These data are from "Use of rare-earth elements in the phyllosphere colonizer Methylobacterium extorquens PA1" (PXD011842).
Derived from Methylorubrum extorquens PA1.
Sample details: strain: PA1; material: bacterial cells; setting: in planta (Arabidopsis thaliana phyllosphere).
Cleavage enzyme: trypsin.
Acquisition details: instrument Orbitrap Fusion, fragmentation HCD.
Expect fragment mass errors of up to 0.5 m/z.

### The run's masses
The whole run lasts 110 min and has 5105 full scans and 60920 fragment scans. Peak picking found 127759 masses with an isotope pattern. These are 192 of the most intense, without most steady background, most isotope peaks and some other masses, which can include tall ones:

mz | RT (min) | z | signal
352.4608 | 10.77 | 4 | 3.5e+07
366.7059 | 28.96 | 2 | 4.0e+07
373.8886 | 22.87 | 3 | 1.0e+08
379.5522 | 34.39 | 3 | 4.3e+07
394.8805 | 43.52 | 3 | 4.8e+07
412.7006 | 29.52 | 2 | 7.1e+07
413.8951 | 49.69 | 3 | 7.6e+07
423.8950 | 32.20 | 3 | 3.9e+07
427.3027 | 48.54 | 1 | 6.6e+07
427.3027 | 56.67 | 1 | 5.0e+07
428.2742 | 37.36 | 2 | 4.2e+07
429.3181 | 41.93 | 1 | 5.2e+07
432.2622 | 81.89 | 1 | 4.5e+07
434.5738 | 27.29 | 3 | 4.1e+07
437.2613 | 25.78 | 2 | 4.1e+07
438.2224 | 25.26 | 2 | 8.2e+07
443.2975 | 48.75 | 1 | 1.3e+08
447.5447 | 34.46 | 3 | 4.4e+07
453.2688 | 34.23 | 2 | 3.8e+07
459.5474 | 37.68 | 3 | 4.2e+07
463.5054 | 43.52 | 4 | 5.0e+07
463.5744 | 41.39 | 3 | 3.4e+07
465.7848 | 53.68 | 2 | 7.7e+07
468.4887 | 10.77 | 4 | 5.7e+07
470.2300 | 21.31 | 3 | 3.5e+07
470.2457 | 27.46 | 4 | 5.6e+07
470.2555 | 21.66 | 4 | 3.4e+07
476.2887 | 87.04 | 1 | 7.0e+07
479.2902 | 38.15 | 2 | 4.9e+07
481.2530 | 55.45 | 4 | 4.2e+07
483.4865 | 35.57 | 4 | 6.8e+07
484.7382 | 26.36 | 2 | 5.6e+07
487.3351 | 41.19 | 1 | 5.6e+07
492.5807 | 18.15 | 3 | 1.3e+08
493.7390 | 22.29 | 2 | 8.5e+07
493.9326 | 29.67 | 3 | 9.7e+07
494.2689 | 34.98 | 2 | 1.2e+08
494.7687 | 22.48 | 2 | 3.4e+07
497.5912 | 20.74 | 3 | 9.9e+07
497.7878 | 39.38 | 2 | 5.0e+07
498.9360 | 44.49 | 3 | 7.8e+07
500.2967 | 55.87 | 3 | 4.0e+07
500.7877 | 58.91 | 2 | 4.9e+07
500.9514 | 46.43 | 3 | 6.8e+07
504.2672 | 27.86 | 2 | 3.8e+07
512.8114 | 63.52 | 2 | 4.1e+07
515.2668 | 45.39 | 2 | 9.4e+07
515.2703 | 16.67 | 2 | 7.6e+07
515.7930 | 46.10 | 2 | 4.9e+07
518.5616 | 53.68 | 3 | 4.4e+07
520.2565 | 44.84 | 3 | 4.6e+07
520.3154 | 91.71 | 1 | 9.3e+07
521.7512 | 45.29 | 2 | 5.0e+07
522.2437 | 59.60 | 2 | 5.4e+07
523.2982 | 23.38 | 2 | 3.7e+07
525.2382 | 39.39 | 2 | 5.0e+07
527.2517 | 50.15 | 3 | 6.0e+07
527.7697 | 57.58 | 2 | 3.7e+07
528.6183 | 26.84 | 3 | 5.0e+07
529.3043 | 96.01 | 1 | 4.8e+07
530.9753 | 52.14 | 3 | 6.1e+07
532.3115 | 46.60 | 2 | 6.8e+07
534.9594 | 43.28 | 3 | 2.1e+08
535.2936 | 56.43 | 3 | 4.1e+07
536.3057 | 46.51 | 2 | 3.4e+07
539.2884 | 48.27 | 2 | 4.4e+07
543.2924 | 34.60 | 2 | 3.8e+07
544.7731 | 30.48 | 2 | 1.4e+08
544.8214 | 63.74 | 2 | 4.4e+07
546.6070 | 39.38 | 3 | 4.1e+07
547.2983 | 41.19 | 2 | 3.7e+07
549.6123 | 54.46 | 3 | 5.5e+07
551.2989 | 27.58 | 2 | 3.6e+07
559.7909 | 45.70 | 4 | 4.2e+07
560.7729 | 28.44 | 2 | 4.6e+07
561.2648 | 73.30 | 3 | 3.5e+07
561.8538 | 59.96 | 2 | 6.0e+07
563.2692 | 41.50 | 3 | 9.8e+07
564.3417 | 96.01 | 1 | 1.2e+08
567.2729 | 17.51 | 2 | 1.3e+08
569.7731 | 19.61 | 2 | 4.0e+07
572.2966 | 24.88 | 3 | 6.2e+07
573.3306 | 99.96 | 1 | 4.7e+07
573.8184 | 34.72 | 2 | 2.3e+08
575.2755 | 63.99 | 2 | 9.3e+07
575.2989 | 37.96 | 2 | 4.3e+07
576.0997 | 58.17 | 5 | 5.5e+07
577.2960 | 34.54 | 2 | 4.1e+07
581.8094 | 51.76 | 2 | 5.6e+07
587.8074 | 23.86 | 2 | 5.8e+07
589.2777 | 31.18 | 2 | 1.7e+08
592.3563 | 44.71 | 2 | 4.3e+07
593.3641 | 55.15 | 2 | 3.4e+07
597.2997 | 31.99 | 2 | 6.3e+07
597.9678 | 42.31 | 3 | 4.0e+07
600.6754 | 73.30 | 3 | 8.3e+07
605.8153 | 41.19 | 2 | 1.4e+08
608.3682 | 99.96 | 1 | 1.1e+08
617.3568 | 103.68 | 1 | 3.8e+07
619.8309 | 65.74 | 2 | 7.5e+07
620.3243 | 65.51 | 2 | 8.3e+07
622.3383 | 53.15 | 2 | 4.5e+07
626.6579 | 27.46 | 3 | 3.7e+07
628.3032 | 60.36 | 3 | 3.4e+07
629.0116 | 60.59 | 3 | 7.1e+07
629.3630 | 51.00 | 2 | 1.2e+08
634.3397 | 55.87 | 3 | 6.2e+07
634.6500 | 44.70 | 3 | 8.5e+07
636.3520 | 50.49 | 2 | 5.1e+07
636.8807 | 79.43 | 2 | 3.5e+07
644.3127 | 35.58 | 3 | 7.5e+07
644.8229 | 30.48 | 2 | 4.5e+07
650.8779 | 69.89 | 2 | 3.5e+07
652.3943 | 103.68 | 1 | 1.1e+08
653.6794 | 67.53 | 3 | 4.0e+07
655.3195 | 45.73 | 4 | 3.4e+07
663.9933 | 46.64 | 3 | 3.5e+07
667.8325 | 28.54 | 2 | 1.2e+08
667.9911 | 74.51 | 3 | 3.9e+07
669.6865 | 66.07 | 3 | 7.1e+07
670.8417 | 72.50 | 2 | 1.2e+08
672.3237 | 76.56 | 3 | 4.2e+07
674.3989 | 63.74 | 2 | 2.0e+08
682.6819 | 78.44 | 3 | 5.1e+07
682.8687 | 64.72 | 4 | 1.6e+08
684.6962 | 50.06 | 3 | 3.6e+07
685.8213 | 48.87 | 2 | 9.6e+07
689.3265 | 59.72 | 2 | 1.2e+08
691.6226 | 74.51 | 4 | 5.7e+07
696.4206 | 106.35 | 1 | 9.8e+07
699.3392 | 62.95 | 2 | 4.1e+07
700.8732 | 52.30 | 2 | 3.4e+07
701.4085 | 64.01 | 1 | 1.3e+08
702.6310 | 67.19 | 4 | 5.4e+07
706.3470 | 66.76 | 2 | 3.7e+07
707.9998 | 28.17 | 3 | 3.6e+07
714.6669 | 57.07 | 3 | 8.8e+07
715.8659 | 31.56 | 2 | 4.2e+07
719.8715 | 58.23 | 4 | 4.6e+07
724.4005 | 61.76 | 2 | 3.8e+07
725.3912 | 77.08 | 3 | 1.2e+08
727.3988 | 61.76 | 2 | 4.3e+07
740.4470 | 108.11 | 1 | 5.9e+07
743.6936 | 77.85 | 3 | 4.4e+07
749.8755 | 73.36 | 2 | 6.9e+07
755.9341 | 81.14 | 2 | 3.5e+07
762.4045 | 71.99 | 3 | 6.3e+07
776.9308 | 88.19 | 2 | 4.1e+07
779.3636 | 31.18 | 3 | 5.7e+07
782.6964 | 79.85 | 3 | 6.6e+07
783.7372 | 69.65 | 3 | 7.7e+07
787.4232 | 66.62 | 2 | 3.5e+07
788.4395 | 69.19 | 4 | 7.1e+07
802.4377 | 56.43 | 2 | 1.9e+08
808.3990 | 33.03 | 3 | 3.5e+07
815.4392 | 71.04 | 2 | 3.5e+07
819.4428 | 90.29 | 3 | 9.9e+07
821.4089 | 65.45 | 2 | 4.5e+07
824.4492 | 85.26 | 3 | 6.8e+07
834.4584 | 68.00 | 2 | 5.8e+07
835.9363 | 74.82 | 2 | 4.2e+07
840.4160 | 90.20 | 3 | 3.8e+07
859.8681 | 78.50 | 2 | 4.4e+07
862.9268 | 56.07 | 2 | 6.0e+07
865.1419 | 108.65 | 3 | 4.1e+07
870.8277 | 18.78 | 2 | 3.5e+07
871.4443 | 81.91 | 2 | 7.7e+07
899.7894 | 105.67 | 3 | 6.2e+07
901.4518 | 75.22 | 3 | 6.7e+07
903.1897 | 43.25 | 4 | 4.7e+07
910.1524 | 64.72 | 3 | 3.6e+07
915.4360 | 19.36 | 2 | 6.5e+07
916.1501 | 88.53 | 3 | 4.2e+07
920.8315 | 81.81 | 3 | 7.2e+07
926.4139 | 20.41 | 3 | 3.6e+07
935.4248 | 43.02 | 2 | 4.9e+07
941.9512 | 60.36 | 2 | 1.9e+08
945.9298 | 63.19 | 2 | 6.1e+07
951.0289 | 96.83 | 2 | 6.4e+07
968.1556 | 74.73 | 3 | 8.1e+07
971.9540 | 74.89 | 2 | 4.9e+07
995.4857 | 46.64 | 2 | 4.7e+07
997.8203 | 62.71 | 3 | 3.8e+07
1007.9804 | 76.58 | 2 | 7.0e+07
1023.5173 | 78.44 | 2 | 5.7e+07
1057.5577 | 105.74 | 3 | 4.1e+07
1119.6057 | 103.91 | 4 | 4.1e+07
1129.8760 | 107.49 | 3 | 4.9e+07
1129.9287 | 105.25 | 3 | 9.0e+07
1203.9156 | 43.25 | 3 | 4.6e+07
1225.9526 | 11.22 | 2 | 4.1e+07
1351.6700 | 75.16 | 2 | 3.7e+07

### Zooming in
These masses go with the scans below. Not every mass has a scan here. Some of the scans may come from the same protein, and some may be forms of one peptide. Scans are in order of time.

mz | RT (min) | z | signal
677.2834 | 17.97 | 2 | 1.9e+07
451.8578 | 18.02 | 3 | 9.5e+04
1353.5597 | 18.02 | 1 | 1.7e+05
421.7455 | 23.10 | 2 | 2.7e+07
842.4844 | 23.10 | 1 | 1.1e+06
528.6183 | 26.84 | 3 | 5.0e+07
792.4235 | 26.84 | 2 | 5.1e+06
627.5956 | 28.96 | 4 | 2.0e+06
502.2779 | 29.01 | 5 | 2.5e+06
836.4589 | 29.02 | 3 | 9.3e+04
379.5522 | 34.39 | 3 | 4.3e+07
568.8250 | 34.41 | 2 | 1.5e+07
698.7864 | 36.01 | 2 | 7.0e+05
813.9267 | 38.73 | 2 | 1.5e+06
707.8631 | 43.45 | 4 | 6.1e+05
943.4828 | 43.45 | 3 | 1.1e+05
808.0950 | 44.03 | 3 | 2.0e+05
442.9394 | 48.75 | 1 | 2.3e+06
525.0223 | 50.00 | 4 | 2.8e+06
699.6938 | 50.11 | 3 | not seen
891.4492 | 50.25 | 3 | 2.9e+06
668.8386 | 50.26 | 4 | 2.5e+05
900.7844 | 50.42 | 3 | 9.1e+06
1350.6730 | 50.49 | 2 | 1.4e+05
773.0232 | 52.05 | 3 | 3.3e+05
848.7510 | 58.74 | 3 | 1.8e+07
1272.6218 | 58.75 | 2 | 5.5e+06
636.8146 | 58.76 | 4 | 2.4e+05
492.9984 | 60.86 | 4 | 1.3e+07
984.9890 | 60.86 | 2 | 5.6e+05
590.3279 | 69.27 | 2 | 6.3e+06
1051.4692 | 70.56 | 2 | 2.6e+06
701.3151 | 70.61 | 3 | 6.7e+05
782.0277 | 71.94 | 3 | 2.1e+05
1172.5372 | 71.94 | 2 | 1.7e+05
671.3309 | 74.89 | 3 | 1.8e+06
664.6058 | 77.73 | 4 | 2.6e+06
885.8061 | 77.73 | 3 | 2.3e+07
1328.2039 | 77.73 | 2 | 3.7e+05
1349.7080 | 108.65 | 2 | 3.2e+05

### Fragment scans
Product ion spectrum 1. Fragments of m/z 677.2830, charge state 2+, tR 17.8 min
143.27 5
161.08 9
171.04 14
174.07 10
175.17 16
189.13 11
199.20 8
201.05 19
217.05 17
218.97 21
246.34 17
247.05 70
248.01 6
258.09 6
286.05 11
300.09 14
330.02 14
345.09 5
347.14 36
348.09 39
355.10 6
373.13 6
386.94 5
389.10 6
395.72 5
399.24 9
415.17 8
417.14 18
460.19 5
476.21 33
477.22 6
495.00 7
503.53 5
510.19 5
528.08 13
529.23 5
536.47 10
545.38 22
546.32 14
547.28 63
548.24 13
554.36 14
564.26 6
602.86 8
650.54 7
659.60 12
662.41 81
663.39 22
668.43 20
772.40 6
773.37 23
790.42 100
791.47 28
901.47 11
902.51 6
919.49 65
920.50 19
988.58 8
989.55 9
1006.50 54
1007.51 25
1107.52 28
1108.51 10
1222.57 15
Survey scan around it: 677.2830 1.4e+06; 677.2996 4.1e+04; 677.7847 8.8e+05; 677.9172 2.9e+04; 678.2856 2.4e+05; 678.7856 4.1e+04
Peaks accounted for:
175.17: y1 +R
246.34: y2 +A
347.14: y3 +T
476.21: y4 +E
547.28: y5 +A
662.41: y6 +D
790.42: y7 +Q
395.72: y7 2+
919.49: y8 +E
460.19: y8 2+
1006.50: y9 +S
1107.52: y10 +T
554.36: y10 2+
1222.57: y11 +D
247.05: b2 +MD
348.09: b3 +T
564.26: b5 +SE
772.40: y7-H2O
773.37: y7-NH3
386.94: y7-H2O 2+
901.47: y8-H2O
602.86: y11-H2O 2+
330.02: b3-H2O
417.14: b4-H2O
218.97: a2
989.55: y9-NH3 or b9-H2O
668.43: precursor-H2O 2+
477.22: y4 13C
548.24: y5 13C
663.39: y6 13C
791.47: y7 13C
920.50: y8 13C
Assignment: MDTSEQDAETAR
How sure: 99%
Protein: MucR family transcriptional regulator (BK022_13620, A0A1S1P548, Methylorubrum extorquens)

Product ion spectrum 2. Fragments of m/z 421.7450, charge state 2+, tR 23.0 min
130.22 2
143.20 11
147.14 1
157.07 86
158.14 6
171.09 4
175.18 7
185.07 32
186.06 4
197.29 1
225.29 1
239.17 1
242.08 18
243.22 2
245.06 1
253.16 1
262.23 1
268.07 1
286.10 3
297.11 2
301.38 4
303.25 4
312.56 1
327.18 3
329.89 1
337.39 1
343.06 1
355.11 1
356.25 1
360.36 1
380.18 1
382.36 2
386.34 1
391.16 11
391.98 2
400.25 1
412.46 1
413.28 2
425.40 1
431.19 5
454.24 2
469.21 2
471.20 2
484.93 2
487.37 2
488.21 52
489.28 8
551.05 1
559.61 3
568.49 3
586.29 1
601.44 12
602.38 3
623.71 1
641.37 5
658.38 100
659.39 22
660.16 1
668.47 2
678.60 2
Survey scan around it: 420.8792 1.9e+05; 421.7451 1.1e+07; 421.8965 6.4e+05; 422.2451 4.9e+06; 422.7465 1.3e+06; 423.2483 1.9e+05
Peaks accounted for:
175.18: y1 +R
303.25: y2 +Q
431.19: y3 +Q
488.21: y4 +G
601.44: y5 +L
301.38: y5 2+
658.38: y6 +G
185.07: b2 +AL
242.08: b3 +G
668.47: b7
286.10: y2-NH3
471.20: y4-NH3
641.37: y6-NH3
157.07: a2
327.18: a4
489.28: y4 13C
602.38: y5 13C
659.39: y6 13C
Assignment: ALGLGQQR
How sure: 99%
Protein: MucR family transcriptional regulator (BK022_13620, A0A1S1P548, Methylorubrum extorquens)

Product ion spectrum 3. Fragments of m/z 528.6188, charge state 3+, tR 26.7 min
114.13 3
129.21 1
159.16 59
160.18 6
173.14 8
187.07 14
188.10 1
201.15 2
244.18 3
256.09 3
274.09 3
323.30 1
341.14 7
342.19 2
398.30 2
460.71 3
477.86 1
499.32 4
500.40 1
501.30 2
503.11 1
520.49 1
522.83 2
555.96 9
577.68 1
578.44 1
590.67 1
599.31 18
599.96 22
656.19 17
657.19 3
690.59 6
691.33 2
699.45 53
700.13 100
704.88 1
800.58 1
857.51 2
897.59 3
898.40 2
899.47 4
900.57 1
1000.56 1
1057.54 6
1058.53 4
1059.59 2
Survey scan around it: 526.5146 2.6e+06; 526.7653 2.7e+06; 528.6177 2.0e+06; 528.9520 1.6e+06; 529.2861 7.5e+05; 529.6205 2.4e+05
Peaks accounted for:
244.18: y2 +PK
341.14: y3 +P
398.30: y4 +G
499.32: y5 +T
897.59: y9
555.96: y11 2+ +GR
599.31: y12 2+ +S
656.19: y13 2+ +L
187.07: b2 +SV
274.09: b3 +S
690.59: y14-H2O 2+
256.09: b3-H2O
159.16: a2
699.45: y7 or y14 2+
500.40: y5 13C
Assignment: SVSLSGRPTAETGPPK
How sure: 99%
Protein: MucR family transcriptional regulator (BK022_13620, A0A1S1P548, Methylorubrum extorquens)

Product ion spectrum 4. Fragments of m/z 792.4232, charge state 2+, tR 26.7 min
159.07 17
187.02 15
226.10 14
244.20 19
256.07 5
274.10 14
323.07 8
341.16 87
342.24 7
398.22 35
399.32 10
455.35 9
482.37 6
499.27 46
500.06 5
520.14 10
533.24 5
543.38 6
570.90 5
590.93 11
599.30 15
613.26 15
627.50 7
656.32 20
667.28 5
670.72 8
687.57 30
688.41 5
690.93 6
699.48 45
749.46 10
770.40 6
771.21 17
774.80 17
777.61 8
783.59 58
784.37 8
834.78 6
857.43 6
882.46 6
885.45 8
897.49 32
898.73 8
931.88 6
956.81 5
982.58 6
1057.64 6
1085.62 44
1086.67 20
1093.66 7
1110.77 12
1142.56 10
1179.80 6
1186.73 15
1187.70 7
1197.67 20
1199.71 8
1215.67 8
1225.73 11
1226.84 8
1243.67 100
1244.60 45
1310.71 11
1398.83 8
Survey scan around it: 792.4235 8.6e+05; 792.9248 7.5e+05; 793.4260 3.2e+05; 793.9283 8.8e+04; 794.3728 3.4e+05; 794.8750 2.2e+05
Same neutral mass as scan 3, in a different charge state and at about the same time. Shared peaks include that scan's b3, y2, y3, y4, y5, y9, y12 2+ and y13 2+.
Peaks accounted for:
244.20: y2 +PK
341.16: y3 +P
398.22: y4 +G
499.27: y5 +T
699.48: y7 +AE
897.49: y9 +PT
1110.77: y11 +GR
1197.67: y12 +S
599.30: y12 2+
1310.71: y13 +L
656.32: y13 2+
187.02: b2 +SV
274.10: b3 +S
687.57: b7
885.45: b9 +PT
1085.62: b11 +AE
543.38: b11 2+
1186.73: b12 +T
1243.67: b13 +G
226.10: y2-H2O
482.37: y5-NH3
1093.66: y11-NH3
1179.80: y12-H2O
256.07: b3-H2O
1225.73: b13-H2O
159.07: a2
857.43: a9
1057.64: a11
1215.67: a13
783.59: precursor-H2O 2+
399.32: y4 13C
688.41: b7 13C
1086.67: b11 13C
1187.70: b12 13C
1226.84: b13-H2O 13C
1244.60: b13 13C
Assignment: SVSLSGRPTAETGPPK
How sure: 99%
Protein: MucR family transcriptional regulator (BK022_13620, A0A1S1P548, Methylorubrum extorquens)

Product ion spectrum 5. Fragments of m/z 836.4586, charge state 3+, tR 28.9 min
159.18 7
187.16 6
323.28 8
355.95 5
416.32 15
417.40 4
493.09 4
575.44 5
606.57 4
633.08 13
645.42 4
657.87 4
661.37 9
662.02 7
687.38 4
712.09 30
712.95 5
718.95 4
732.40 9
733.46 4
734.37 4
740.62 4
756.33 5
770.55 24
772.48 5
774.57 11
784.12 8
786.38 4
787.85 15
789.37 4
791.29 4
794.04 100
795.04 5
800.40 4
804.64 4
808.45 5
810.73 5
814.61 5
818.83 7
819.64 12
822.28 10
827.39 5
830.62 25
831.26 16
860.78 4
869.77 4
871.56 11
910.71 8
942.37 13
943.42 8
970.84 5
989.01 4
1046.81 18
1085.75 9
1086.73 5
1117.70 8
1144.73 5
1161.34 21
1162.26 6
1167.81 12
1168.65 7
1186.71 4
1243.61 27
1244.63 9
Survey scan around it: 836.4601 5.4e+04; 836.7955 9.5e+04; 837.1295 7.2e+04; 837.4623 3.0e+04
Relative to scan 3, the neutral mass is about 923.52 Da heavier. Shared peaks include that scan's b2. Moved by the same mass, divided by the ion's charge: scan 3's y2 to 1167.81 (y10 here), y13 2+ to 1117.70 (y21 2+ here).
Peaks accounted for:
416.32: y3 +IRK
770.55: y6 +PQE
871.56: y7 +T
942.37: y8 +A
1167.81: y10 +PK
633.08: y11 2+ +P
661.37: y12 2+ +G
712.09: y13 2+ +T
989.01: y18 2+
1117.70: y21 2+ +LSG
1161.34: y22 2+ +S
187.16: b2 +SV
687.38: b7
1085.75: b11
1186.71: b12 +T
1243.61: b13 +G
869.77: b18 2+
1046.81: b21 2+ +PQE
787.85: b23 3+ +IR
159.18: a2
774.57: b16-H2O 2+ or y22 3+
830.62: precursor-H2O 3+
417.40: y3 13C
943.42: y8 13C
1086.73: b11 13C
1244.63: b13 13C
Assignment: SVSLSGRPTAETGPPKATPQEIRK
How sure: 99%
Protein: MucR family transcriptional regulator (BK022_13620, A0A1S1P548, Methylorubrum extorquens)

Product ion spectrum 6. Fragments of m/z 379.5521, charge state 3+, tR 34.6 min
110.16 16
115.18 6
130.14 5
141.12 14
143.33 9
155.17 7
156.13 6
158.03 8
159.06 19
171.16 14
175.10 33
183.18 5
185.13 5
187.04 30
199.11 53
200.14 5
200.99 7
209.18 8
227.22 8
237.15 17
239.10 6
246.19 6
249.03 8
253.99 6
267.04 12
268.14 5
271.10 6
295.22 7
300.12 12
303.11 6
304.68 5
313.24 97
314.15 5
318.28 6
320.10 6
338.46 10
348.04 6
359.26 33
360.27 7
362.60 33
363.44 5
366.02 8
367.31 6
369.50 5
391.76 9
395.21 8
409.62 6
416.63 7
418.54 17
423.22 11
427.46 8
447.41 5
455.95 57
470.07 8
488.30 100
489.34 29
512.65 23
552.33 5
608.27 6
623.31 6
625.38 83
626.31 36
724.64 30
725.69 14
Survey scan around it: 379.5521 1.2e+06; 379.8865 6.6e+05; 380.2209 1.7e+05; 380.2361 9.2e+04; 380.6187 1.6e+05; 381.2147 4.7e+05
Peaks accounted for:
175.10: y1 +R
359.26: y3 +AI
488.30: y4 +E
625.38: y5 +H
313.24: y5 2+
362.60: y6 2+ +V
455.95: y8 2+ +GE
512.65: y9 2+ +L
227.22: b2 +LL
395.21: b4-H2O
199.11: a2
209.18: b2-H2O or y5 3+
110.16: immonium H
360.27: y3 13C
489.34: y4 13C
626.31: y5 13C
Assignment: LLGEVHEAIR
How sure: 99%
Protein: MucR family transcriptional regulator (BK022_13620, A0A1S1P548, Methylorubrum extorquens)

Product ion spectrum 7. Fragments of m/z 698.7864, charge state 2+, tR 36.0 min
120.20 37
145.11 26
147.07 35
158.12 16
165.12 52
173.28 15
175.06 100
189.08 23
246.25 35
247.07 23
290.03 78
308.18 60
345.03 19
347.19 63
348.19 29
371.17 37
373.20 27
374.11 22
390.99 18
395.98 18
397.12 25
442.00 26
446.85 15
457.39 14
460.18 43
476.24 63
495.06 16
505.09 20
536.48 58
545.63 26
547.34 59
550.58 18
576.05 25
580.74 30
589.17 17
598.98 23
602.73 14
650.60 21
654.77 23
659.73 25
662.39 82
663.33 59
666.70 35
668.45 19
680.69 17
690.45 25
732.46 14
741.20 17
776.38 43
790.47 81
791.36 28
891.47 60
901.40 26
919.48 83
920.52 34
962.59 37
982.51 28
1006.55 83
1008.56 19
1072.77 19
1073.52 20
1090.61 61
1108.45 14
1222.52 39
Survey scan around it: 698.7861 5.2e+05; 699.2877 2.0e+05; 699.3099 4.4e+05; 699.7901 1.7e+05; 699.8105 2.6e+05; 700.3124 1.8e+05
Against scan 1, this peptide measures about 43.01 Da heavier. Shared peaks include that scan's y4, y5, y6, y7, y7 2+, y8, y9 and y11. Shifted by that mass: that scan's b2 to 290.03.
Peaks accounted for:
246.25: y2 +AR
347.19: y3 +T
476.24: y4 +E
547.34: y5 +A
662.39: y6 +D
790.47: y7 +Q
395.98: y7 2+
919.48: y8 +E
1006.55: y9 +S
1222.52: y11 +DT
175.06: b1 +(+43.01)-M
290.03: b2 +D
158.12: y1-NH3
901.40: y8-H2O
373.20: b3-H2O
589.17: b5-H2O
147.07: a1
460.18: b4-H2O or y8 2+
791.36: y7 13C
920.52: y8 13C
Assignment: (+43.01)-MDTSEQDAETAR
How sure: 85%
Protein: MucR family transcriptional regulator (BK022_13620, A0A1S1P548, Methylorubrum extorquens)

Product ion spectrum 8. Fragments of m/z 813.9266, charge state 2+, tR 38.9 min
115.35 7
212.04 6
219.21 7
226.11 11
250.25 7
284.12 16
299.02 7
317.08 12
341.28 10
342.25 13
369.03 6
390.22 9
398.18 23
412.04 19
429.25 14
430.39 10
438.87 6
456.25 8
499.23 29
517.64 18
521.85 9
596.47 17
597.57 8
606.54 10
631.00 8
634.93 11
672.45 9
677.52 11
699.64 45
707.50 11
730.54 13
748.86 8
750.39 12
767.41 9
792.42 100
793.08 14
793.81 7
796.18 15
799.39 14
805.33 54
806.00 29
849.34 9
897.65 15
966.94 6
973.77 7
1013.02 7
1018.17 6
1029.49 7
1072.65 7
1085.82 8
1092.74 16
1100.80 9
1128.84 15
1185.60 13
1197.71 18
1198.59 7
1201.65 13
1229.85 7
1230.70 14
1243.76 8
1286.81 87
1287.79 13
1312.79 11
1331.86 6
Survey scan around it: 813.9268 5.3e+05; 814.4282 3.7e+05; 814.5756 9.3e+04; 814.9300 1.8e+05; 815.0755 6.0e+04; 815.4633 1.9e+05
Against scan 3, the neutral mass is about 43.00 Da heavier. Recurring here: that scan's y3, y4 and y9. Shifted by that mass: scan 3's b3 to 317.08.
Peaks accounted for:
341.28: y3 +PPK
398.18: y4 +G
897.65: y9
1197.71: y12 +SGR
317.08: b3 +(+43.01)-SVS
517.64: b5 +LS
730.54: b7 +GR
1128.84: b11
1229.85: b12 +T
1286.81: b13 +G
1092.74: y11-H2O
499.23: y5 or b5-H2O
699.64: y7 or y14 2+
805.33: precursor-H2O 2+
1198.59: y12 13C
1287.79: b13 13C
Assignment: (+43.01)-SVSLSGRPTAETGPPK
How sure: 90%
Protein: MucR family transcriptional regulator (BK022_13620, A0A1S1P548, Methylorubrum extorquens)

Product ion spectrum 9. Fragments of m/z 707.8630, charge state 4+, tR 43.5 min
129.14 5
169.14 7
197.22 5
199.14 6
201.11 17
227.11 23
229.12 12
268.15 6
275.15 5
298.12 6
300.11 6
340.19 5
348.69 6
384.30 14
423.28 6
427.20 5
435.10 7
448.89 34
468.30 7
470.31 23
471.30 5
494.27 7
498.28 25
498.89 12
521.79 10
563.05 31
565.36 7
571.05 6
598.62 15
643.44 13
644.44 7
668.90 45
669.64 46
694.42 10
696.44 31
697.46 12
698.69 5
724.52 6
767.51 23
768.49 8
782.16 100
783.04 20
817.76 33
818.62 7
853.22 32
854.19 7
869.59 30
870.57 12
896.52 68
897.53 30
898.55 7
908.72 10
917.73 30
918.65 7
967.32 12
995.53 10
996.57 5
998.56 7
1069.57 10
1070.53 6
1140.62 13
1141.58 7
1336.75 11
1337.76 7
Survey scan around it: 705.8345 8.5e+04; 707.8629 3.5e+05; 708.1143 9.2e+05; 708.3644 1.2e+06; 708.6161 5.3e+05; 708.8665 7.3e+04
Peaks accounted for:
643.44: y6
869.59: y8 +PE
998.56: y9 +E
1069.57: y10 +A
1140.62: y11 +A
571.05: y11 2+
668.90: y13 2+ +PV
782.16: y15 2+ +PE
521.79: y15 3+
817.76: y16 2+ +A
853.22: y17 2+ +A
917.73: y18 2+ +E
967.32: y19 2+ +V
470.31: b4
696.44: b6 +PE
348.69: b6 2+
767.51: b7 +A
384.30: b7 2+
896.52: b8 +E
448.89: b8 2+
995.53: b9 +V
498.28: b9 2+
563.05: b10 2+ +E
598.62: b11 2+ +A
724.52: y14-H2O 2+
908.72: y18-H2O 2+
1336.75: y13 or y26 2+
471.30: b4 13C
644.44: y6 13C
697.46: b6 13C
768.49: b7 13C
870.57: y8 13C
897.53: b8 13C
996.57: b9 13C
1070.53: y10 13C
1141.58: y11 13C
Assignment: RIAEPEAEVEAAPEPVAAEPEPAAEKK
How sure: 99%
Protein: MucR family transcriptional regulator (BK022_13620, A0A1S1P548, Methylorubrum extorquens)

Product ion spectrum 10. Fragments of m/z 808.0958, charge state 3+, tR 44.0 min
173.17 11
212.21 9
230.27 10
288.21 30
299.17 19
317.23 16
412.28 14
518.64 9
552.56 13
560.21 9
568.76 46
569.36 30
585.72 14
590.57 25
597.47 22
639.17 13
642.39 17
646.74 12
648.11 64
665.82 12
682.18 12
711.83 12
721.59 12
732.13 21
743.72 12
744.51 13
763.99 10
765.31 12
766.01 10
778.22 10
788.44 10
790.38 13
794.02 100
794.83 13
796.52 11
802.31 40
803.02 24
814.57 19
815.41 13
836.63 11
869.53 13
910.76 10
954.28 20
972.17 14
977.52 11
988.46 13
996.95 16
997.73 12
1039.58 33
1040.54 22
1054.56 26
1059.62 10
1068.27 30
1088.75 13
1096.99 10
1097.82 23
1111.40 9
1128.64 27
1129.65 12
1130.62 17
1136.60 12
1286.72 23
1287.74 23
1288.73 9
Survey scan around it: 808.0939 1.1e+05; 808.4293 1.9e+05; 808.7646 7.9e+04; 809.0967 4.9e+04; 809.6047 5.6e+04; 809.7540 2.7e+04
Compared with scan 8, this peptide measures about 795.43 Da heavier. Recurring here: scan 8's b3, b11 and b13. Moved by the same mass: that scan's y3 to 1136.60 (y10 here).
Peaks accounted for:
288.21: y2 +IR
642.39: y5 +PQE
814.57: y7 +AT
1039.58: y9 +PK
1136.60: y10 +P
568.76: y10 2+
597.47: y11 2+ +G
648.11: y12 2+ +T
996.95: y19 2+
230.27: b2 +(+43.01)-SV
317.23: b3 +S
1128.64: b11
1286.72: b13 +TG
1068.27: b21 2+
212.21: b2-H2O
299.17: b3-H2O
412.28: b4-H2O
732.13: b15-H2O 2+ or y21 3+
802.31: precursor-H2O 3+
1040.54: y9 13C
1129.65: b11 13C
1287.74: b13 13C
Assignment: (+43.01)-SVSLSGRPTAETGPPKATPQEIR
How sure: 85%
Protein: MucR family transcriptional regulator (BK022_13620, A0A1S1P548, Methylorubrum extorquens)

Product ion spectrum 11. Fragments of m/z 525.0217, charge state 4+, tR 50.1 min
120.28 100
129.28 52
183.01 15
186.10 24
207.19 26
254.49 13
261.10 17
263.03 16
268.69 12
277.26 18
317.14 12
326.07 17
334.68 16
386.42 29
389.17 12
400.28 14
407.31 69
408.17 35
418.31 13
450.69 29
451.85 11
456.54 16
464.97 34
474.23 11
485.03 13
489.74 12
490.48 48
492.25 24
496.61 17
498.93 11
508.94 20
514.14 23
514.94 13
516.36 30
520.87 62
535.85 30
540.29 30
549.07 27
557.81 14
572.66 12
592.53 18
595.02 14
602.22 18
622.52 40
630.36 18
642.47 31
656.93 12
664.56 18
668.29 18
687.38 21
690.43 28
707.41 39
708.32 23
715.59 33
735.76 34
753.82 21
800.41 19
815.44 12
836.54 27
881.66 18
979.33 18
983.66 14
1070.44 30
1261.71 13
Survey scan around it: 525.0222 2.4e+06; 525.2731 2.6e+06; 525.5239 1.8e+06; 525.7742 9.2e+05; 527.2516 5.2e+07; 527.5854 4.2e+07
Peaks accounted for:
407.31: y3 +PYK
592.53: y5 +GK
707.41: y6 +D
836.54: y7 +E
983.66: y8 +F
492.25: y8 2+
1070.44: y9 +S
535.85: y9 2+
715.59: y12 2+ +FLV
277.26: b5 2+
668.29: b6 +D
334.68: b6 2+
815.44: b7 +F
464.97: b8 2+ +L
557.81: b10 2+ +VS
1261.71: b11 +F
753.82: b13 2+ +ED
129.28: y1-H2O
389.17: y3-H2O
690.43: y6-NH3
549.07: b10-H2O 2+
520.87: precursor-H2O 4+
120.28: immonium F
708.32: y6 13C
Assignment: KSISHDFLVSFEDGKPYK
How sure: 99%
Protein: MucR family transcriptional regulator (BK022_13620, A0A1S1P548, Methylorubrum extorquens)

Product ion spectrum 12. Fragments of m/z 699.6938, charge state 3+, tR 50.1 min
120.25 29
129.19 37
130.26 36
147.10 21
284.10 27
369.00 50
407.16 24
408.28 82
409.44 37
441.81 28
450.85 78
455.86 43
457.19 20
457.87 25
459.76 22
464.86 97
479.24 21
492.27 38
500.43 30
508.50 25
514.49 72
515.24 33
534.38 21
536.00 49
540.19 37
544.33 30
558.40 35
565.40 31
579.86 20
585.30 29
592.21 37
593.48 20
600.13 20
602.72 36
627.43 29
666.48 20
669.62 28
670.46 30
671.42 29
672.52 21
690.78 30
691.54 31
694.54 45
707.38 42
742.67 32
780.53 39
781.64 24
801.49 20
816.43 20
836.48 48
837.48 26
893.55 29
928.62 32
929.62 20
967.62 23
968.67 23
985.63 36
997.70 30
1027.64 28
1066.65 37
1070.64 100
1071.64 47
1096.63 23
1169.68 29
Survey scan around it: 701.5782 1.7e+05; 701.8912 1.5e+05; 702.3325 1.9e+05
Same neutral mass as scan 11, at another charge and at about the same time. The peaks in common include that scan's b8 2+, y3, y5, y6, y7, y8 2+, y9 and y9 2+.
Peaks accounted for:
147.10: y1 +K
407.16: y3 +PY
592.21: y5 +GK
707.38: y6 +D
836.48: y7 +E
492.27: y8 2+ +F
1070.64: y9 +S
536.00: y9 2+
1169.68: y10 +V
585.30: y10 2+
408.28: b7 2+
928.62: b8 +L
464.86: b8 2+
1027.64: b9 +V
514.49: b9 2+
129.19: y1-H2O
1096.63: b10-H2O
120.25: immonium F
837.48: y7 13C
929.62: b8 13C
1071.64: y9 13C
Assignment: KSISHDFLVSFEDGKPYK
How sure: 99%
Protein: MucR family transcriptional regulator (BK022_13620, A0A1S1P548, Methylorubrum extorquens)

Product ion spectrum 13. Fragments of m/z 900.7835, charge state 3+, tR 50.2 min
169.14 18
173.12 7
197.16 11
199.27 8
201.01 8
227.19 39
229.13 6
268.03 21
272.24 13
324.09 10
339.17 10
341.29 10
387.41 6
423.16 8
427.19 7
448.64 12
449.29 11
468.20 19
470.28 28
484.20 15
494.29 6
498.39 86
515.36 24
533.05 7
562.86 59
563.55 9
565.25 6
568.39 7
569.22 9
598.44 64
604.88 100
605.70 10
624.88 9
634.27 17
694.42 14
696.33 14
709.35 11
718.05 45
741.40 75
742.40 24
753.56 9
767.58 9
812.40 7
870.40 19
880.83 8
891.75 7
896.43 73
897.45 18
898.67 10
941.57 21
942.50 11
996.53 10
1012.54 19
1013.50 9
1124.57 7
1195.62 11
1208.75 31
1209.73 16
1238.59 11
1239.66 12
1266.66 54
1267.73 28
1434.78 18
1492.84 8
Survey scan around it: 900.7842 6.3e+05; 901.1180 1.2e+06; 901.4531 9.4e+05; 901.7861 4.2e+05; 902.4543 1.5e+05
Against scan 9, the neutral mass is about 128.09 Da lighter. The peaks in common include that scan's b4, b6, b7, b8, b8 2+, b9 2+, b10 2+ and b11 2+. Moved by the same mass: that scan's y6 to 515.36 (y5 here), y8 to 741.40 (y7 here), y9 to 870.40 (y8 here), y10 to 941.57 (y9 here), y11 to 1012.54 (y10 here).
Peaks accounted for:
515.36: y5
741.40: y7 +PE
870.40: y8 +E
941.57: y9 +A
1012.54: y10 +A
1208.75: y12 +PV
604.88: y12 2+
1434.78: y14 +PE
718.05: y14 2+
753.56: y15 2+ +A
341.29: b3 +RIA
470.28: b4 +E
696.33: b6 +PE
767.58: b7 +A
896.43: b8 +E
448.64: b8 2+
498.39: b9 2+ +V
1124.57: b10 +E
562.86: b10 2+
1195.62: b11 +A
598.44: b11 2+
1266.66: b12 +A
1492.84: b14 +PE
880.83: b17 2+ +PVA
709.35: y14-NH3 2+ or y14-H2O 2+
742.40: y7 13C
897.45: b8 13C
942.50: y9 13C
1013.50: y10 13C
1209.73: y12 13C
1267.73: b12 13C
Assignment: RIAEPEAEVEAAPEPVAAEPEPAAEK
How sure: 99%
Protein: MucR family transcriptional regulator (BK022_13620, A0A1S1P548, Methylorubrum extorquens)

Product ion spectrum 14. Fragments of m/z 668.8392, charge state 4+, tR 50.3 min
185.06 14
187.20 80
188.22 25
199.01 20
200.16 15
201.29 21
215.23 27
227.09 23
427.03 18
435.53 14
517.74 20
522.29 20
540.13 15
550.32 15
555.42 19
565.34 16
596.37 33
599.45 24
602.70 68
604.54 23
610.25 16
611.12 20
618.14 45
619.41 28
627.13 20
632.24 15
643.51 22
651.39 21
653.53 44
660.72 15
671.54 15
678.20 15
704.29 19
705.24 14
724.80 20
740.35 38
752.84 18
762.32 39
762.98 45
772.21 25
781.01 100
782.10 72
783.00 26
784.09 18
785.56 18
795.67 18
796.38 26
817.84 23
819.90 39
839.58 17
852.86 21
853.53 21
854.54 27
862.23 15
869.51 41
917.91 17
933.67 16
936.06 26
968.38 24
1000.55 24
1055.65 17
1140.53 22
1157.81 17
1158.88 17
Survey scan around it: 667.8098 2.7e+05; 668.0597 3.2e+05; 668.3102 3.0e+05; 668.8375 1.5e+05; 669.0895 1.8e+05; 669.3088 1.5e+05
Against scan 9, the neutral mass is about 156.10 Da lighter. Recurring here: that scan's y6, y8, y11, y16 2+, y17 2+ and y18 2+. Shifted by that mass: that scan's b6 to 540.13 (b5 here), b7 to 611.12 (b6 here), b8 to 740.35 (b7 here), b9 to 839.58 (b8 here).
Peaks accounted for:
643.51: y6
772.21: y7 +E
869.51: y8 +P
1140.53: y11 +AAE
817.84: y16 2+
852.86: y17 2+ +A
917.91: y18 2+ +E
185.06: b2 +IA
540.13: b5 +EPE
611.12: b6 +A
740.35: b7 +E
839.58: b8 +V
968.38: b9 +E
522.29: b5-H2O
Assignment: IAEPEAEVEAAPEPVAAEPEPAAEKK
How sure: 99%
Protein: MucR family transcriptional regulator (BK022_13620, A0A1S1P548, Methylorubrum extorquens)

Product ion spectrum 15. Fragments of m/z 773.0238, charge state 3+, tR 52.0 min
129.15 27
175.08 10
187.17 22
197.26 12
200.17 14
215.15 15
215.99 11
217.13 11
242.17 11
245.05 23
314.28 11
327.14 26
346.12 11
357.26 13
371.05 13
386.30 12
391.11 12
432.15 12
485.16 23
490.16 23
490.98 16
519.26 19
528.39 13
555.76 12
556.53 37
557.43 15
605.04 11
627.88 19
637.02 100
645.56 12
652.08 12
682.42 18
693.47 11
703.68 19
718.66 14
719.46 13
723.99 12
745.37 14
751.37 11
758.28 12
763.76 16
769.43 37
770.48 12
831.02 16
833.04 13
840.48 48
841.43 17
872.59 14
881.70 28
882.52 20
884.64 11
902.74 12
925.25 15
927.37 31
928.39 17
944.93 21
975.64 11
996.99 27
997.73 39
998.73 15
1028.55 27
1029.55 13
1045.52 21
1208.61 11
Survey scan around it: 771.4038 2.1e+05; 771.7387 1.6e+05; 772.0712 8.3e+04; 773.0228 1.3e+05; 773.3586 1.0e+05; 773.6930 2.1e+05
Peaks accounted for:
175.08: y1 +R
432.15: y3 +EQ
519.26: y4 +S
682.42: y5 +Y
769.43: y6 +S
840.48: y7 +A
927.37: y8 +S
1028.55: y9 +T
637.02: y11 2+ +PM(+15.99)
718.66: y12 2+ +Y
833.04: y14 2+ +ND
881.70: y15 2+ +P
200.17: b2 +AK
386.30: b3 +W
556.53: b5 +GL
1045.52: b9
645.56: b11 2+ +PM(+15.99)
751.37: y6-H2O
528.39: a5
557.43: b5 13C
770.48: y6 13C
841.43: y7 13C
928.39: y8 13C
1029.55: y9 13C
Assignment: AKWGLPNDYPM(+15.99)TSASYSEQR
How sure: 99%
Protein: MucR family transcriptional regulator (BK022_13620, A0A1S1P548, Methylorubrum extorquens)

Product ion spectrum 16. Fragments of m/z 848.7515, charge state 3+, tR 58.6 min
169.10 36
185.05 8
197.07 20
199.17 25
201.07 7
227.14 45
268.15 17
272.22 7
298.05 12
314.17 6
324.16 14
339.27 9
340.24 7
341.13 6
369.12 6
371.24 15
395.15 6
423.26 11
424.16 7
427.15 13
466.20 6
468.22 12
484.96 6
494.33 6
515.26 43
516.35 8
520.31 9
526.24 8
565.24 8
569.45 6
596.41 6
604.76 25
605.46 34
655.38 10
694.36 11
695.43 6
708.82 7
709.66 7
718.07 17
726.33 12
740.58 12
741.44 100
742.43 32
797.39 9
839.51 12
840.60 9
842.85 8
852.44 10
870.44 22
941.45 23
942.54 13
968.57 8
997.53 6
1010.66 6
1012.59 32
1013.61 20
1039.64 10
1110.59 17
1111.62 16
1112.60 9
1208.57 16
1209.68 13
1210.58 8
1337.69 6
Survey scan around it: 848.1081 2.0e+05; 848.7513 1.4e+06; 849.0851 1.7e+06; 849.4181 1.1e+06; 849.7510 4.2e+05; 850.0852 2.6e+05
Compared with scan 14, this peptide measures about 128.10 Da lighter. The peaks in common include that scan's b2, b8 and b9. Moved by the same mass: scan 14's y6 to 515.26 (y5 here), y8 to 741.44 (y7 here), y11 to 1012.59 (y10 here).
Peaks accounted for:
515.26: y5
741.44: y7 +PE
870.44: y8 +E
941.45: y9 +A
1012.59: y10 +A
1111.62: y11 +V
1208.57: y12 +P
1337.69: y13 +E
718.07: y14 2+ +P
185.05: b2 +IA
314.17: b3 +E
839.51: b8
968.57: b9 +E
1039.64: b10 +A
520.31: b10 2+
1110.59: b11 +A
852.44: y8-H2O
604.76: y12 2+ or b12 2+
842.85: precursor-H2O 3+
516.35: y5 13C
742.43: y7 13C
840.60: b8 13C
942.54: y9 13C
1013.61: y10 13C
1112.60: y11 13C
1209.68: y12 13C
Assignment: IAEPEAEVEAAPEPVAAEPEPAAEK
How sure: 99%
Protein: MucR family transcriptional regulator (BK022_13620, A0A1S1P548, Methylorubrum extorquens)

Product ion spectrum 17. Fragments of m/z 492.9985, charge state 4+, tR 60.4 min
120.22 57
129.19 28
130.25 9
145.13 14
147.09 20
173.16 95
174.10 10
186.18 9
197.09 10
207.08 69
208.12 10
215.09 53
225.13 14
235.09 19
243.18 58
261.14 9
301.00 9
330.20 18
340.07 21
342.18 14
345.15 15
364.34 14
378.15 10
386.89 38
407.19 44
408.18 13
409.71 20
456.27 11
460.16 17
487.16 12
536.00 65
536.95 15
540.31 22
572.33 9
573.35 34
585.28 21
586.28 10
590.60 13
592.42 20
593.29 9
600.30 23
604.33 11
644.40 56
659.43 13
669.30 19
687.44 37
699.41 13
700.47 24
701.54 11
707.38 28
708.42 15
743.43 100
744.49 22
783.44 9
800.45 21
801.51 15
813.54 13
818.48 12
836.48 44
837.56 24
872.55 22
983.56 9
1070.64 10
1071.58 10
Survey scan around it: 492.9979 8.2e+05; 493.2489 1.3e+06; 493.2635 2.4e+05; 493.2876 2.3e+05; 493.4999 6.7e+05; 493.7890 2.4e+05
Relative to scan 11, this peptide measures about 128.09 Da lighter. Shared peaks include scan 11's y3, y5, y6, y7, y8, y9 and y9 2+. Shifted by that mass: scan 11's b6 to 540.31 (b5 here), b7 to 687.44 (b6 here).
Peaks accounted for:
147.09: y1 +K
407.19: y3 +PY
592.42: y5 +GK
707.38: y6 +D
836.48: y7 +E
983.56: y8 +F
1070.64: y9 +S
536.00: y9 2+
585.28: y10 2+ +V
590.60: y15 3+
540.31: b5
687.44: b6 +F
800.45: b7 +L
129.19: y1-H2O
818.48: y7-H2O
669.30: b6-H2O
173.16: a2
120.22: immonium F
408.18: y3 13C
593.29: y5 13C
708.42: y6 13C
837.56: y7 13C
Assignment: SISHDFLVSFEDGKPYK
How sure: 99%
Protein: MucR family transcriptional regulator (BK022_13620, A0A1S1P548, Methylorubrum extorquens)

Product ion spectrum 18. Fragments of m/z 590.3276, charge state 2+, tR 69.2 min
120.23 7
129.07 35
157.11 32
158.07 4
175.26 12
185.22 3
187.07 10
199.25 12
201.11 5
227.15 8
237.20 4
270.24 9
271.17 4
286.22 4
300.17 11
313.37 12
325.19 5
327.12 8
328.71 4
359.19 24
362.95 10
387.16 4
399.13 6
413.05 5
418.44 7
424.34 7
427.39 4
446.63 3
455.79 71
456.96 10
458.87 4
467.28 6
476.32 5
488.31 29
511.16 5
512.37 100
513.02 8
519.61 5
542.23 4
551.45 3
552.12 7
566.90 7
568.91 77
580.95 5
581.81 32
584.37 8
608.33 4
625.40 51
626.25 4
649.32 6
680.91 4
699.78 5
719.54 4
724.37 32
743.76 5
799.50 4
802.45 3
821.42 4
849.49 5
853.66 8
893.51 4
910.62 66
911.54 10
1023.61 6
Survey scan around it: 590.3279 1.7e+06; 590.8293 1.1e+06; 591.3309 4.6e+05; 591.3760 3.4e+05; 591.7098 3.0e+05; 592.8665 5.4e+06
Against scan 6, the neutral mass is about 43.01 Da heavier. Shared peaks include scan 6's y1, y3, y4, y5, y5 2+, y6 2+, y8 2+ and y9 2+. Shifted by that mass: scan 6's b2 to 270.24.
Peaks accounted for:
175.26: y1 +R
359.19: y3 +AI
488.31: y4 +E
625.40: y5 +H
313.37: y5 2+
724.37: y6 +V
362.95: y6 2+
427.39: y7 2+ +E
910.62: y8 +G
455.79: y8 2+
1023.61: y9 +L
512.37: y9 2+
157.11: b1 +(+43.01)-L
270.24: b2 +L
327.12: b3 +G
821.42: b7
608.33: y5-NH3
893.51: y8-NH3
129.07: a1
581.81: precursor-H2O 2+
626.25: y5 13C
911.54: y8 13C
Assignment: (+43.01)-LLGEVHEAIR
How sure: 90%
Protein: MucR family transcriptional regulator (BK022_13620, A0A1S1P548, Methylorubrum extorquens)

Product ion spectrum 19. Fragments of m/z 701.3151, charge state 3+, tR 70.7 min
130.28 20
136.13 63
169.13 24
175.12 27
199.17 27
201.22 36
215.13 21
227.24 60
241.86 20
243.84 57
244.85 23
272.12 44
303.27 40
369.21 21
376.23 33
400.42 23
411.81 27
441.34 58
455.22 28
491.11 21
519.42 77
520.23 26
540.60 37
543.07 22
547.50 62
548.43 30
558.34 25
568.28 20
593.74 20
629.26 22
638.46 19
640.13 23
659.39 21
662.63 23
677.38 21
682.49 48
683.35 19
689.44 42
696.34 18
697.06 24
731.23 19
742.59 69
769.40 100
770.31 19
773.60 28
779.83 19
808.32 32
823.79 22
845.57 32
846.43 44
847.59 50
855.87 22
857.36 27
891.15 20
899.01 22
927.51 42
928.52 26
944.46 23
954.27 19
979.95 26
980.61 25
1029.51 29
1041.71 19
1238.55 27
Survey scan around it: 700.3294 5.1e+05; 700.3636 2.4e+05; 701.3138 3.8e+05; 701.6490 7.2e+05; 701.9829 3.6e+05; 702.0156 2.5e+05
Relative to scan 15, the neutral mass is about 215.13 Da lighter. The peaks in common include scan 15's y1, y4, y5, y6 and y8.
Peaks accounted for:
175.12: y1 +R
303.27: y2 +Q
519.42: y4 +SE
682.49: y5 +Y
769.40: y6 +S
927.51: y8 +SA
629.26: y11 2+ +PMT
568.28: b5
846.43: b7 +DY
136.13: immonium Y
520.23: y4 13C
770.31: y6 13C
928.52: y8 13C
Assignment: WGLPNDYPMTSASYSEQR
How sure: 99%
Protein: MucR family transcriptional regulator (BK022_13620, A0A1S1P548, Methylorubrum extorquens)

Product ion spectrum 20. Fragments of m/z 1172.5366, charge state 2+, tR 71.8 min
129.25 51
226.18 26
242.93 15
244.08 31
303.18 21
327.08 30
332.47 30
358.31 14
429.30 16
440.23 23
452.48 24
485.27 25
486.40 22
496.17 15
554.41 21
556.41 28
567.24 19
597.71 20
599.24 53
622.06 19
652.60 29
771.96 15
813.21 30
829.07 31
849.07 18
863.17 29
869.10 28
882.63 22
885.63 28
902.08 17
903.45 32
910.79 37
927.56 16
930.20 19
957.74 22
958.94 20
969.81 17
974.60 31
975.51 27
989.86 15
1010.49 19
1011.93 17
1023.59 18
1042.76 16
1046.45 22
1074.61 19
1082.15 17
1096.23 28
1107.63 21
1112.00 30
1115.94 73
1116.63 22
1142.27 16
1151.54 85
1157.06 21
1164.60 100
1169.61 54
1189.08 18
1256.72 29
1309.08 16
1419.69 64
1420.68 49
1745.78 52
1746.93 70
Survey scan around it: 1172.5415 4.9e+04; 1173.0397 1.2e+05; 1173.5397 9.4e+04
Peaks accounted for:
303.18: y2 +QR
927.56: y8
1256.72: y11 +PMT
1419.69: y12 +Y
1745.78: y15 +PND
930.20: y16 2+ +L
1115.94: y19 2+ +KWG
429.30: b3 +(+43.01)-AKW
599.24: b5 +GL
1010.49: y9-H2O
226.18: b2-NH3
1420.68: y12 13C
Assignment: (+43.01)-AKWGLPNDYPMTSASYSEQR
How sure: 40%
Protein: MucR family transcriptional regulator (BK022_13620, A0A1S1P548, Methylorubrum extorquens), if the peptide is right

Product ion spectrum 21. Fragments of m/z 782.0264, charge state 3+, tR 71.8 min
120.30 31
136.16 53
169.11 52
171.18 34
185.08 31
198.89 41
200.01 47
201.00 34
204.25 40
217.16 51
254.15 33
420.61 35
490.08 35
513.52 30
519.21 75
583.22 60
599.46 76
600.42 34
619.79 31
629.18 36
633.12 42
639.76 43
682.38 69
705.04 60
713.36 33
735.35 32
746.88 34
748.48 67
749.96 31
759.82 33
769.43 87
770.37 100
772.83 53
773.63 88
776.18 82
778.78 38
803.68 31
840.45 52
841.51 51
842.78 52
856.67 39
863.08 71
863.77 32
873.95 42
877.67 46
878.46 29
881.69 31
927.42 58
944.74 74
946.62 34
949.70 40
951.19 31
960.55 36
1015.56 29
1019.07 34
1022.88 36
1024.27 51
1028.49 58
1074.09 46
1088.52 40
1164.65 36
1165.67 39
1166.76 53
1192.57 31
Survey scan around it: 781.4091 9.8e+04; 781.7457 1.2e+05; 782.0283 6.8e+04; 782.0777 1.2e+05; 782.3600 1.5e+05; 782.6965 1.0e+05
Peaks accounted for: nothing assigned
Assignment: unidentified

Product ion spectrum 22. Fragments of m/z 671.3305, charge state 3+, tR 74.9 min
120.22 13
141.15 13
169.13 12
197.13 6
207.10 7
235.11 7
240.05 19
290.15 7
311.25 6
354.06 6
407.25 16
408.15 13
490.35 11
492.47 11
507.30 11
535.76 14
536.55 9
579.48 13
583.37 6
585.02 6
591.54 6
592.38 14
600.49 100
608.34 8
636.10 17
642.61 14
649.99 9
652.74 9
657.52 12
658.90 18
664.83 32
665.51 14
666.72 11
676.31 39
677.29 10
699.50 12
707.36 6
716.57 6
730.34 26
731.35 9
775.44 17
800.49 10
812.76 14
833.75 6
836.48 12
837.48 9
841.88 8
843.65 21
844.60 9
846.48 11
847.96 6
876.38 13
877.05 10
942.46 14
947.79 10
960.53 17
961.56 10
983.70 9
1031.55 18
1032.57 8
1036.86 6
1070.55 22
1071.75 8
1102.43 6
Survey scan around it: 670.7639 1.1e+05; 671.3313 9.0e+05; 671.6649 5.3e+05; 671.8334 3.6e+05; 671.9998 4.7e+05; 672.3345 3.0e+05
Relative to scan 17, this peptide measures about 43.00 Da heavier. Shared peaks include that scan's y3, y5, y6, y7, y9 and y9 2+. Moved by the same mass: scan 17's b5 to 583.37, b6 to 730.34.
Peaks accounted for:
407.25: y3 +PYK
592.38: y5 +GK
707.36: y6 +D
836.48: y7 +E
492.47: y8 2+ +F
1070.55: y9 +S
535.76: y9 2+
235.11: b4 2+
583.37: b5 +D
730.34: b6 +F
942.46: b8 +LV
665.51: precursor-H2O 3+
120.22: immonium F
731.35: b6 13C
1071.75: y9 13C
Assignment: (+43.01)-SISHDFLVSFEDGKPYK
How sure: 80%
Protein: MucR family transcriptional regulator (BK022_13620, A0A1S1P548, Methylorubrum extorquens), if the peptide is right

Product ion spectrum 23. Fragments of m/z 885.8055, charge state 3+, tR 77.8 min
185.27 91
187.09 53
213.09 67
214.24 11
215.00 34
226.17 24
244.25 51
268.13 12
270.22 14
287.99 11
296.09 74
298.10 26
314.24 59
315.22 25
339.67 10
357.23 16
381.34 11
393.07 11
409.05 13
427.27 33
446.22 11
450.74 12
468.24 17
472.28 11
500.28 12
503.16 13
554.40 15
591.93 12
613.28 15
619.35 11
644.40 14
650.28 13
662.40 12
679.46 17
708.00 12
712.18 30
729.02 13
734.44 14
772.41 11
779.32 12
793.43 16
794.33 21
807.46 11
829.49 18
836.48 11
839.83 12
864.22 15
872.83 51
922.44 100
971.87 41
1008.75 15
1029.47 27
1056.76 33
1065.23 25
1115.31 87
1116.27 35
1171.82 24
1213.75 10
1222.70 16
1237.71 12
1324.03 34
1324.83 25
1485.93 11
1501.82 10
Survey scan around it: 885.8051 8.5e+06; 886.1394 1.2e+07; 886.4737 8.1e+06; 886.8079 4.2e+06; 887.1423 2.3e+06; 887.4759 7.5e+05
Peaks accounted for:
244.25: y2 +PK
357.23: y3 +L
644.40: y6 +SAE
772.41: y7 +Q
1008.75: y9 +HV
662.40: y12 2+ +SNN
712.18: y13 2+ +V
793.43: y14 2+ +Y
872.83: y16 2+ +SA
922.44: y17 2+ +V
971.87: y18 2+ +V
1029.47: y19 2+ +D
1115.31: y21 2+ +TA
1171.82: y22 2+ +L
213.09: b2 +LV
314.24: b3 +T
427.27: b4 +L
226.17: y2-H2O
468.24: y4-H2O
185.27: a2
500.28: a5 or b10 2+
Assignment: LVTLTADVVSAYVSNNHVQSAELPK
How sure: 99%
Protein: MucR family transcriptional regulator (BK022_13620, A0A1S1P548, Methylorubrum extorquens)

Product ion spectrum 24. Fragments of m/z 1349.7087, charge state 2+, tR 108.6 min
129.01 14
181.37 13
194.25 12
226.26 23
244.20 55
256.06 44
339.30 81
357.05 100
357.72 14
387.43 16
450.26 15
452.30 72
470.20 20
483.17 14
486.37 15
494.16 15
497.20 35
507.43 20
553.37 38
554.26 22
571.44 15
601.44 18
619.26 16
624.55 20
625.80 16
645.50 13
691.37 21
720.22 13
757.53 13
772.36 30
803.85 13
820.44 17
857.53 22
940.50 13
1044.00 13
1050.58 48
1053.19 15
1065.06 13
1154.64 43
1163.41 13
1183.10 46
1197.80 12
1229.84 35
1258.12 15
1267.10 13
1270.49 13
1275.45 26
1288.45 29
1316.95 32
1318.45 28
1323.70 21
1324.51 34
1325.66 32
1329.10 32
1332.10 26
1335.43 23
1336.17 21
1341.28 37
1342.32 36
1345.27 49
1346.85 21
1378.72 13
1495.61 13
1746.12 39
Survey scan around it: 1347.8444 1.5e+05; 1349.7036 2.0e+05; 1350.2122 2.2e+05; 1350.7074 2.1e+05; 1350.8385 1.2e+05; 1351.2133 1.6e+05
Peaks accounted for:
244.20: y2 +PK
486.37: y4 +EL
772.36: y7 +QSA
1323.70: y12
256.06: b2 +(+43.01)-LV
470.20: b4 +TL
571.44: b5 +T
757.53: b7 +AD
452.30: b4-H2O
553.37: b5-H2O
129.01: a1 or y1-H2O
339.30: y3-H2O or b3-H2O
357.05: b3 or y3
Assignment: (+43.01)-LVTLTADVVSAYVSNNHVQSAELPK
How sure: 40%
Protein: MucR family transcriptional regulator (BK022_13620, A0A1S1P548, Methylorubrum extorquens), if the peptide is right

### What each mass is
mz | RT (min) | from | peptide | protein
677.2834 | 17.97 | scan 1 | MDTSEQDAETAR | MucR family transcriptional regulator (A0A1S1P548)
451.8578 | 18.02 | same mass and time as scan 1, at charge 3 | MDTSEQDAETAR | MucR family transcriptional regulator (A0A1S1P548)
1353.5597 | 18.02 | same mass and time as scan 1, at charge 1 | MDTSEQDAETAR | MucR family transcriptional regulator (A0A1S1P548)
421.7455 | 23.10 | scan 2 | ALGLGQQR | MucR family transcriptional regulator (A0A1S1P548)
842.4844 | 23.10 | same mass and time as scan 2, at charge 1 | ALGLGQQR | MucR family transcriptional regulator (A0A1S1P548)
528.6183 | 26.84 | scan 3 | SVSLSGRPTAETGPPK | MucR family transcriptional regulator (A0A1S1P548)
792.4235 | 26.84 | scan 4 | SVSLSGRPTAETGPPK | MucR family transcriptional regulator (A0A1S1P548)
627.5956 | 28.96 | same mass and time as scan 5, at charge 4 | SVSLSGRPTAETGPPKATPQEIRK | MucR family transcriptional regulator (A0A1S1P548)
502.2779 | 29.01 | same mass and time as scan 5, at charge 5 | SVSLSGRPTAETGPPKATPQEIRK | MucR family transcriptional regulator (A0A1S1P548)
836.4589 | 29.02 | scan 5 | SVSLSGRPTAETGPPKATPQEIRK | MucR family transcriptional regulator (A0A1S1P548)
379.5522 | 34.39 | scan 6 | LLGEVHEAIR | MucR family transcriptional regulator (A0A1S1P548)
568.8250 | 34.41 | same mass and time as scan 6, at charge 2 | LLGEVHEAIR | MucR family transcriptional regulator (A0A1S1P548)
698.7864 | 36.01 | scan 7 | (+43.01)-MDTSEQDAETAR | MucR family transcriptional regulator (A0A1S1P548)
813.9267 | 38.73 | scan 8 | (+43.01)-SVSLSGRPTAETGPPK | MucR family transcriptional regulator (A0A1S1P548)
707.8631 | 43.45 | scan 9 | RIAEPEAEVEAAPEPVAAEPEPAAEKK | MucR family transcriptional regulator (A0A1S1P548)
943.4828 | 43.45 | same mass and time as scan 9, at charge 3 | RIAEPEAEVEAAPEPVAAEPEPAAEKK | MucR family transcriptional regulator (A0A1S1P548)
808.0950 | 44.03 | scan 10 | (+43.01)-SVSLSGRPTAETGPPKATPQEIR | MucR family transcriptional regulator (A0A1S1P548)
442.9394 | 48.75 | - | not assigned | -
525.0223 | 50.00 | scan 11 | KSISHDFLVSFEDGKPYK | MucR family transcriptional regulator (A0A1S1P548)
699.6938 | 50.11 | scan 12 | KSISHDFLVSFEDGKPYK | MucR family transcriptional regulator (A0A1S1P548)
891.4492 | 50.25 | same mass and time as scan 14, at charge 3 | IAEPEAEVEAAPEPVAAEPEPAAEKK | MucR family transcriptional regulator (A0A1S1P548)
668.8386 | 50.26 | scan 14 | IAEPEAEVEAAPEPVAAEPEPAAEKK | MucR family transcriptional regulator (A0A1S1P548)
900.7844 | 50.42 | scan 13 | RIAEPEAEVEAAPEPVAAEPEPAAEK | MucR family transcriptional regulator (A0A1S1P548)
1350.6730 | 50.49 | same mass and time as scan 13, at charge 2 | RIAEPEAEVEAAPEPVAAEPEPAAEK | MucR family transcriptional regulator (A0A1S1P548)
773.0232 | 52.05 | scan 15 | AKWGLPNDYPM(+15.99)TSASYSEQR | MucR family transcriptional regulator (A0A1S1P548)
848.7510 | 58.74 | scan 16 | IAEPEAEVEAAPEPVAAEPEPAAEK | MucR family transcriptional regulator (A0A1S1P548)
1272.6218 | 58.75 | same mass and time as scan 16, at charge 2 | IAEPEAEVEAAPEPVAAEPEPAAEK | MucR family transcriptional regulator (A0A1S1P548)
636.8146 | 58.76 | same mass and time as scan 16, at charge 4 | IAEPEAEVEAAPEPVAAEPEPAAEK | MucR family transcriptional regulator (A0A1S1P548)
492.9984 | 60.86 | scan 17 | SISHDFLVSFEDGKPYK | MucR family transcriptional regulator (A0A1S1P548)
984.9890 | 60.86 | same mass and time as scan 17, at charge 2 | SISHDFLVSFEDGKPYK | MucR family transcriptional regulator (A0A1S1P548)
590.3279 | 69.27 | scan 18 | (+43.01)-LLGEVHEAIR | MucR family transcriptional regulator (A0A1S1P548)
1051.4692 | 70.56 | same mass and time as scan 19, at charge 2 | WGLPNDYPMTSASYSEQR | MucR family transcriptional regulator (A0A1S1P548)
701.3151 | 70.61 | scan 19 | WGLPNDYPMTSASYSEQR | MucR family transcriptional regulator (A0A1S1P548)
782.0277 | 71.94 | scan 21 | not assigned | -
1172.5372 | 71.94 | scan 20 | (+43.01)-AKWGLPNDYPMTSASYSEQR (only a guess) | MucR family transcriptional regulator (A0A1S1P548), if the peptide is right
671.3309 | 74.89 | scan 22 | (+43.01)-SISHDFLVSFEDGKPYK (uncertain) | MucR family transcriptional regulator (A0A1S1P548), if the peptide is right
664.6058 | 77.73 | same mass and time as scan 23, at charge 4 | LVTLTADVVSAYVSNNHVQSAELPK | MucR family transcriptional regulator (A0A1S1P548)
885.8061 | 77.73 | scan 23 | LVTLTADVVSAYVSNNHVQSAELPK | MucR family transcriptional regulator (A0A1S1P548)
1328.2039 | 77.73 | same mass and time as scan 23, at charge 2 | LVTLTADVVSAYVSNNHVQSAELPK | MucR family transcriptional regulator (A0A1S1P548)
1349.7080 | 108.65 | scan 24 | (+43.01)-LVTLTADVVSAYVSNNHVQSAELPK (only a guess) | MucR family transcriptional regulator (A0A1S1P548), if the peptide is right

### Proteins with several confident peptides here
- Scans 1, 2, 3, 4, 5, 6, 7, 8, 9, 10, 11, 12, 13, 14, 15, 16, 17, 18, 19 and 23: 15 peptides of MucR family transcriptional regulator (BK022_13620, A0A1S1P548, Methylorubrum extorquens). These scans cover residues 1-88, 106-125, 131-138 and 140-166 of its 176 residues. Scans 20, 22 and 24 may belong here too.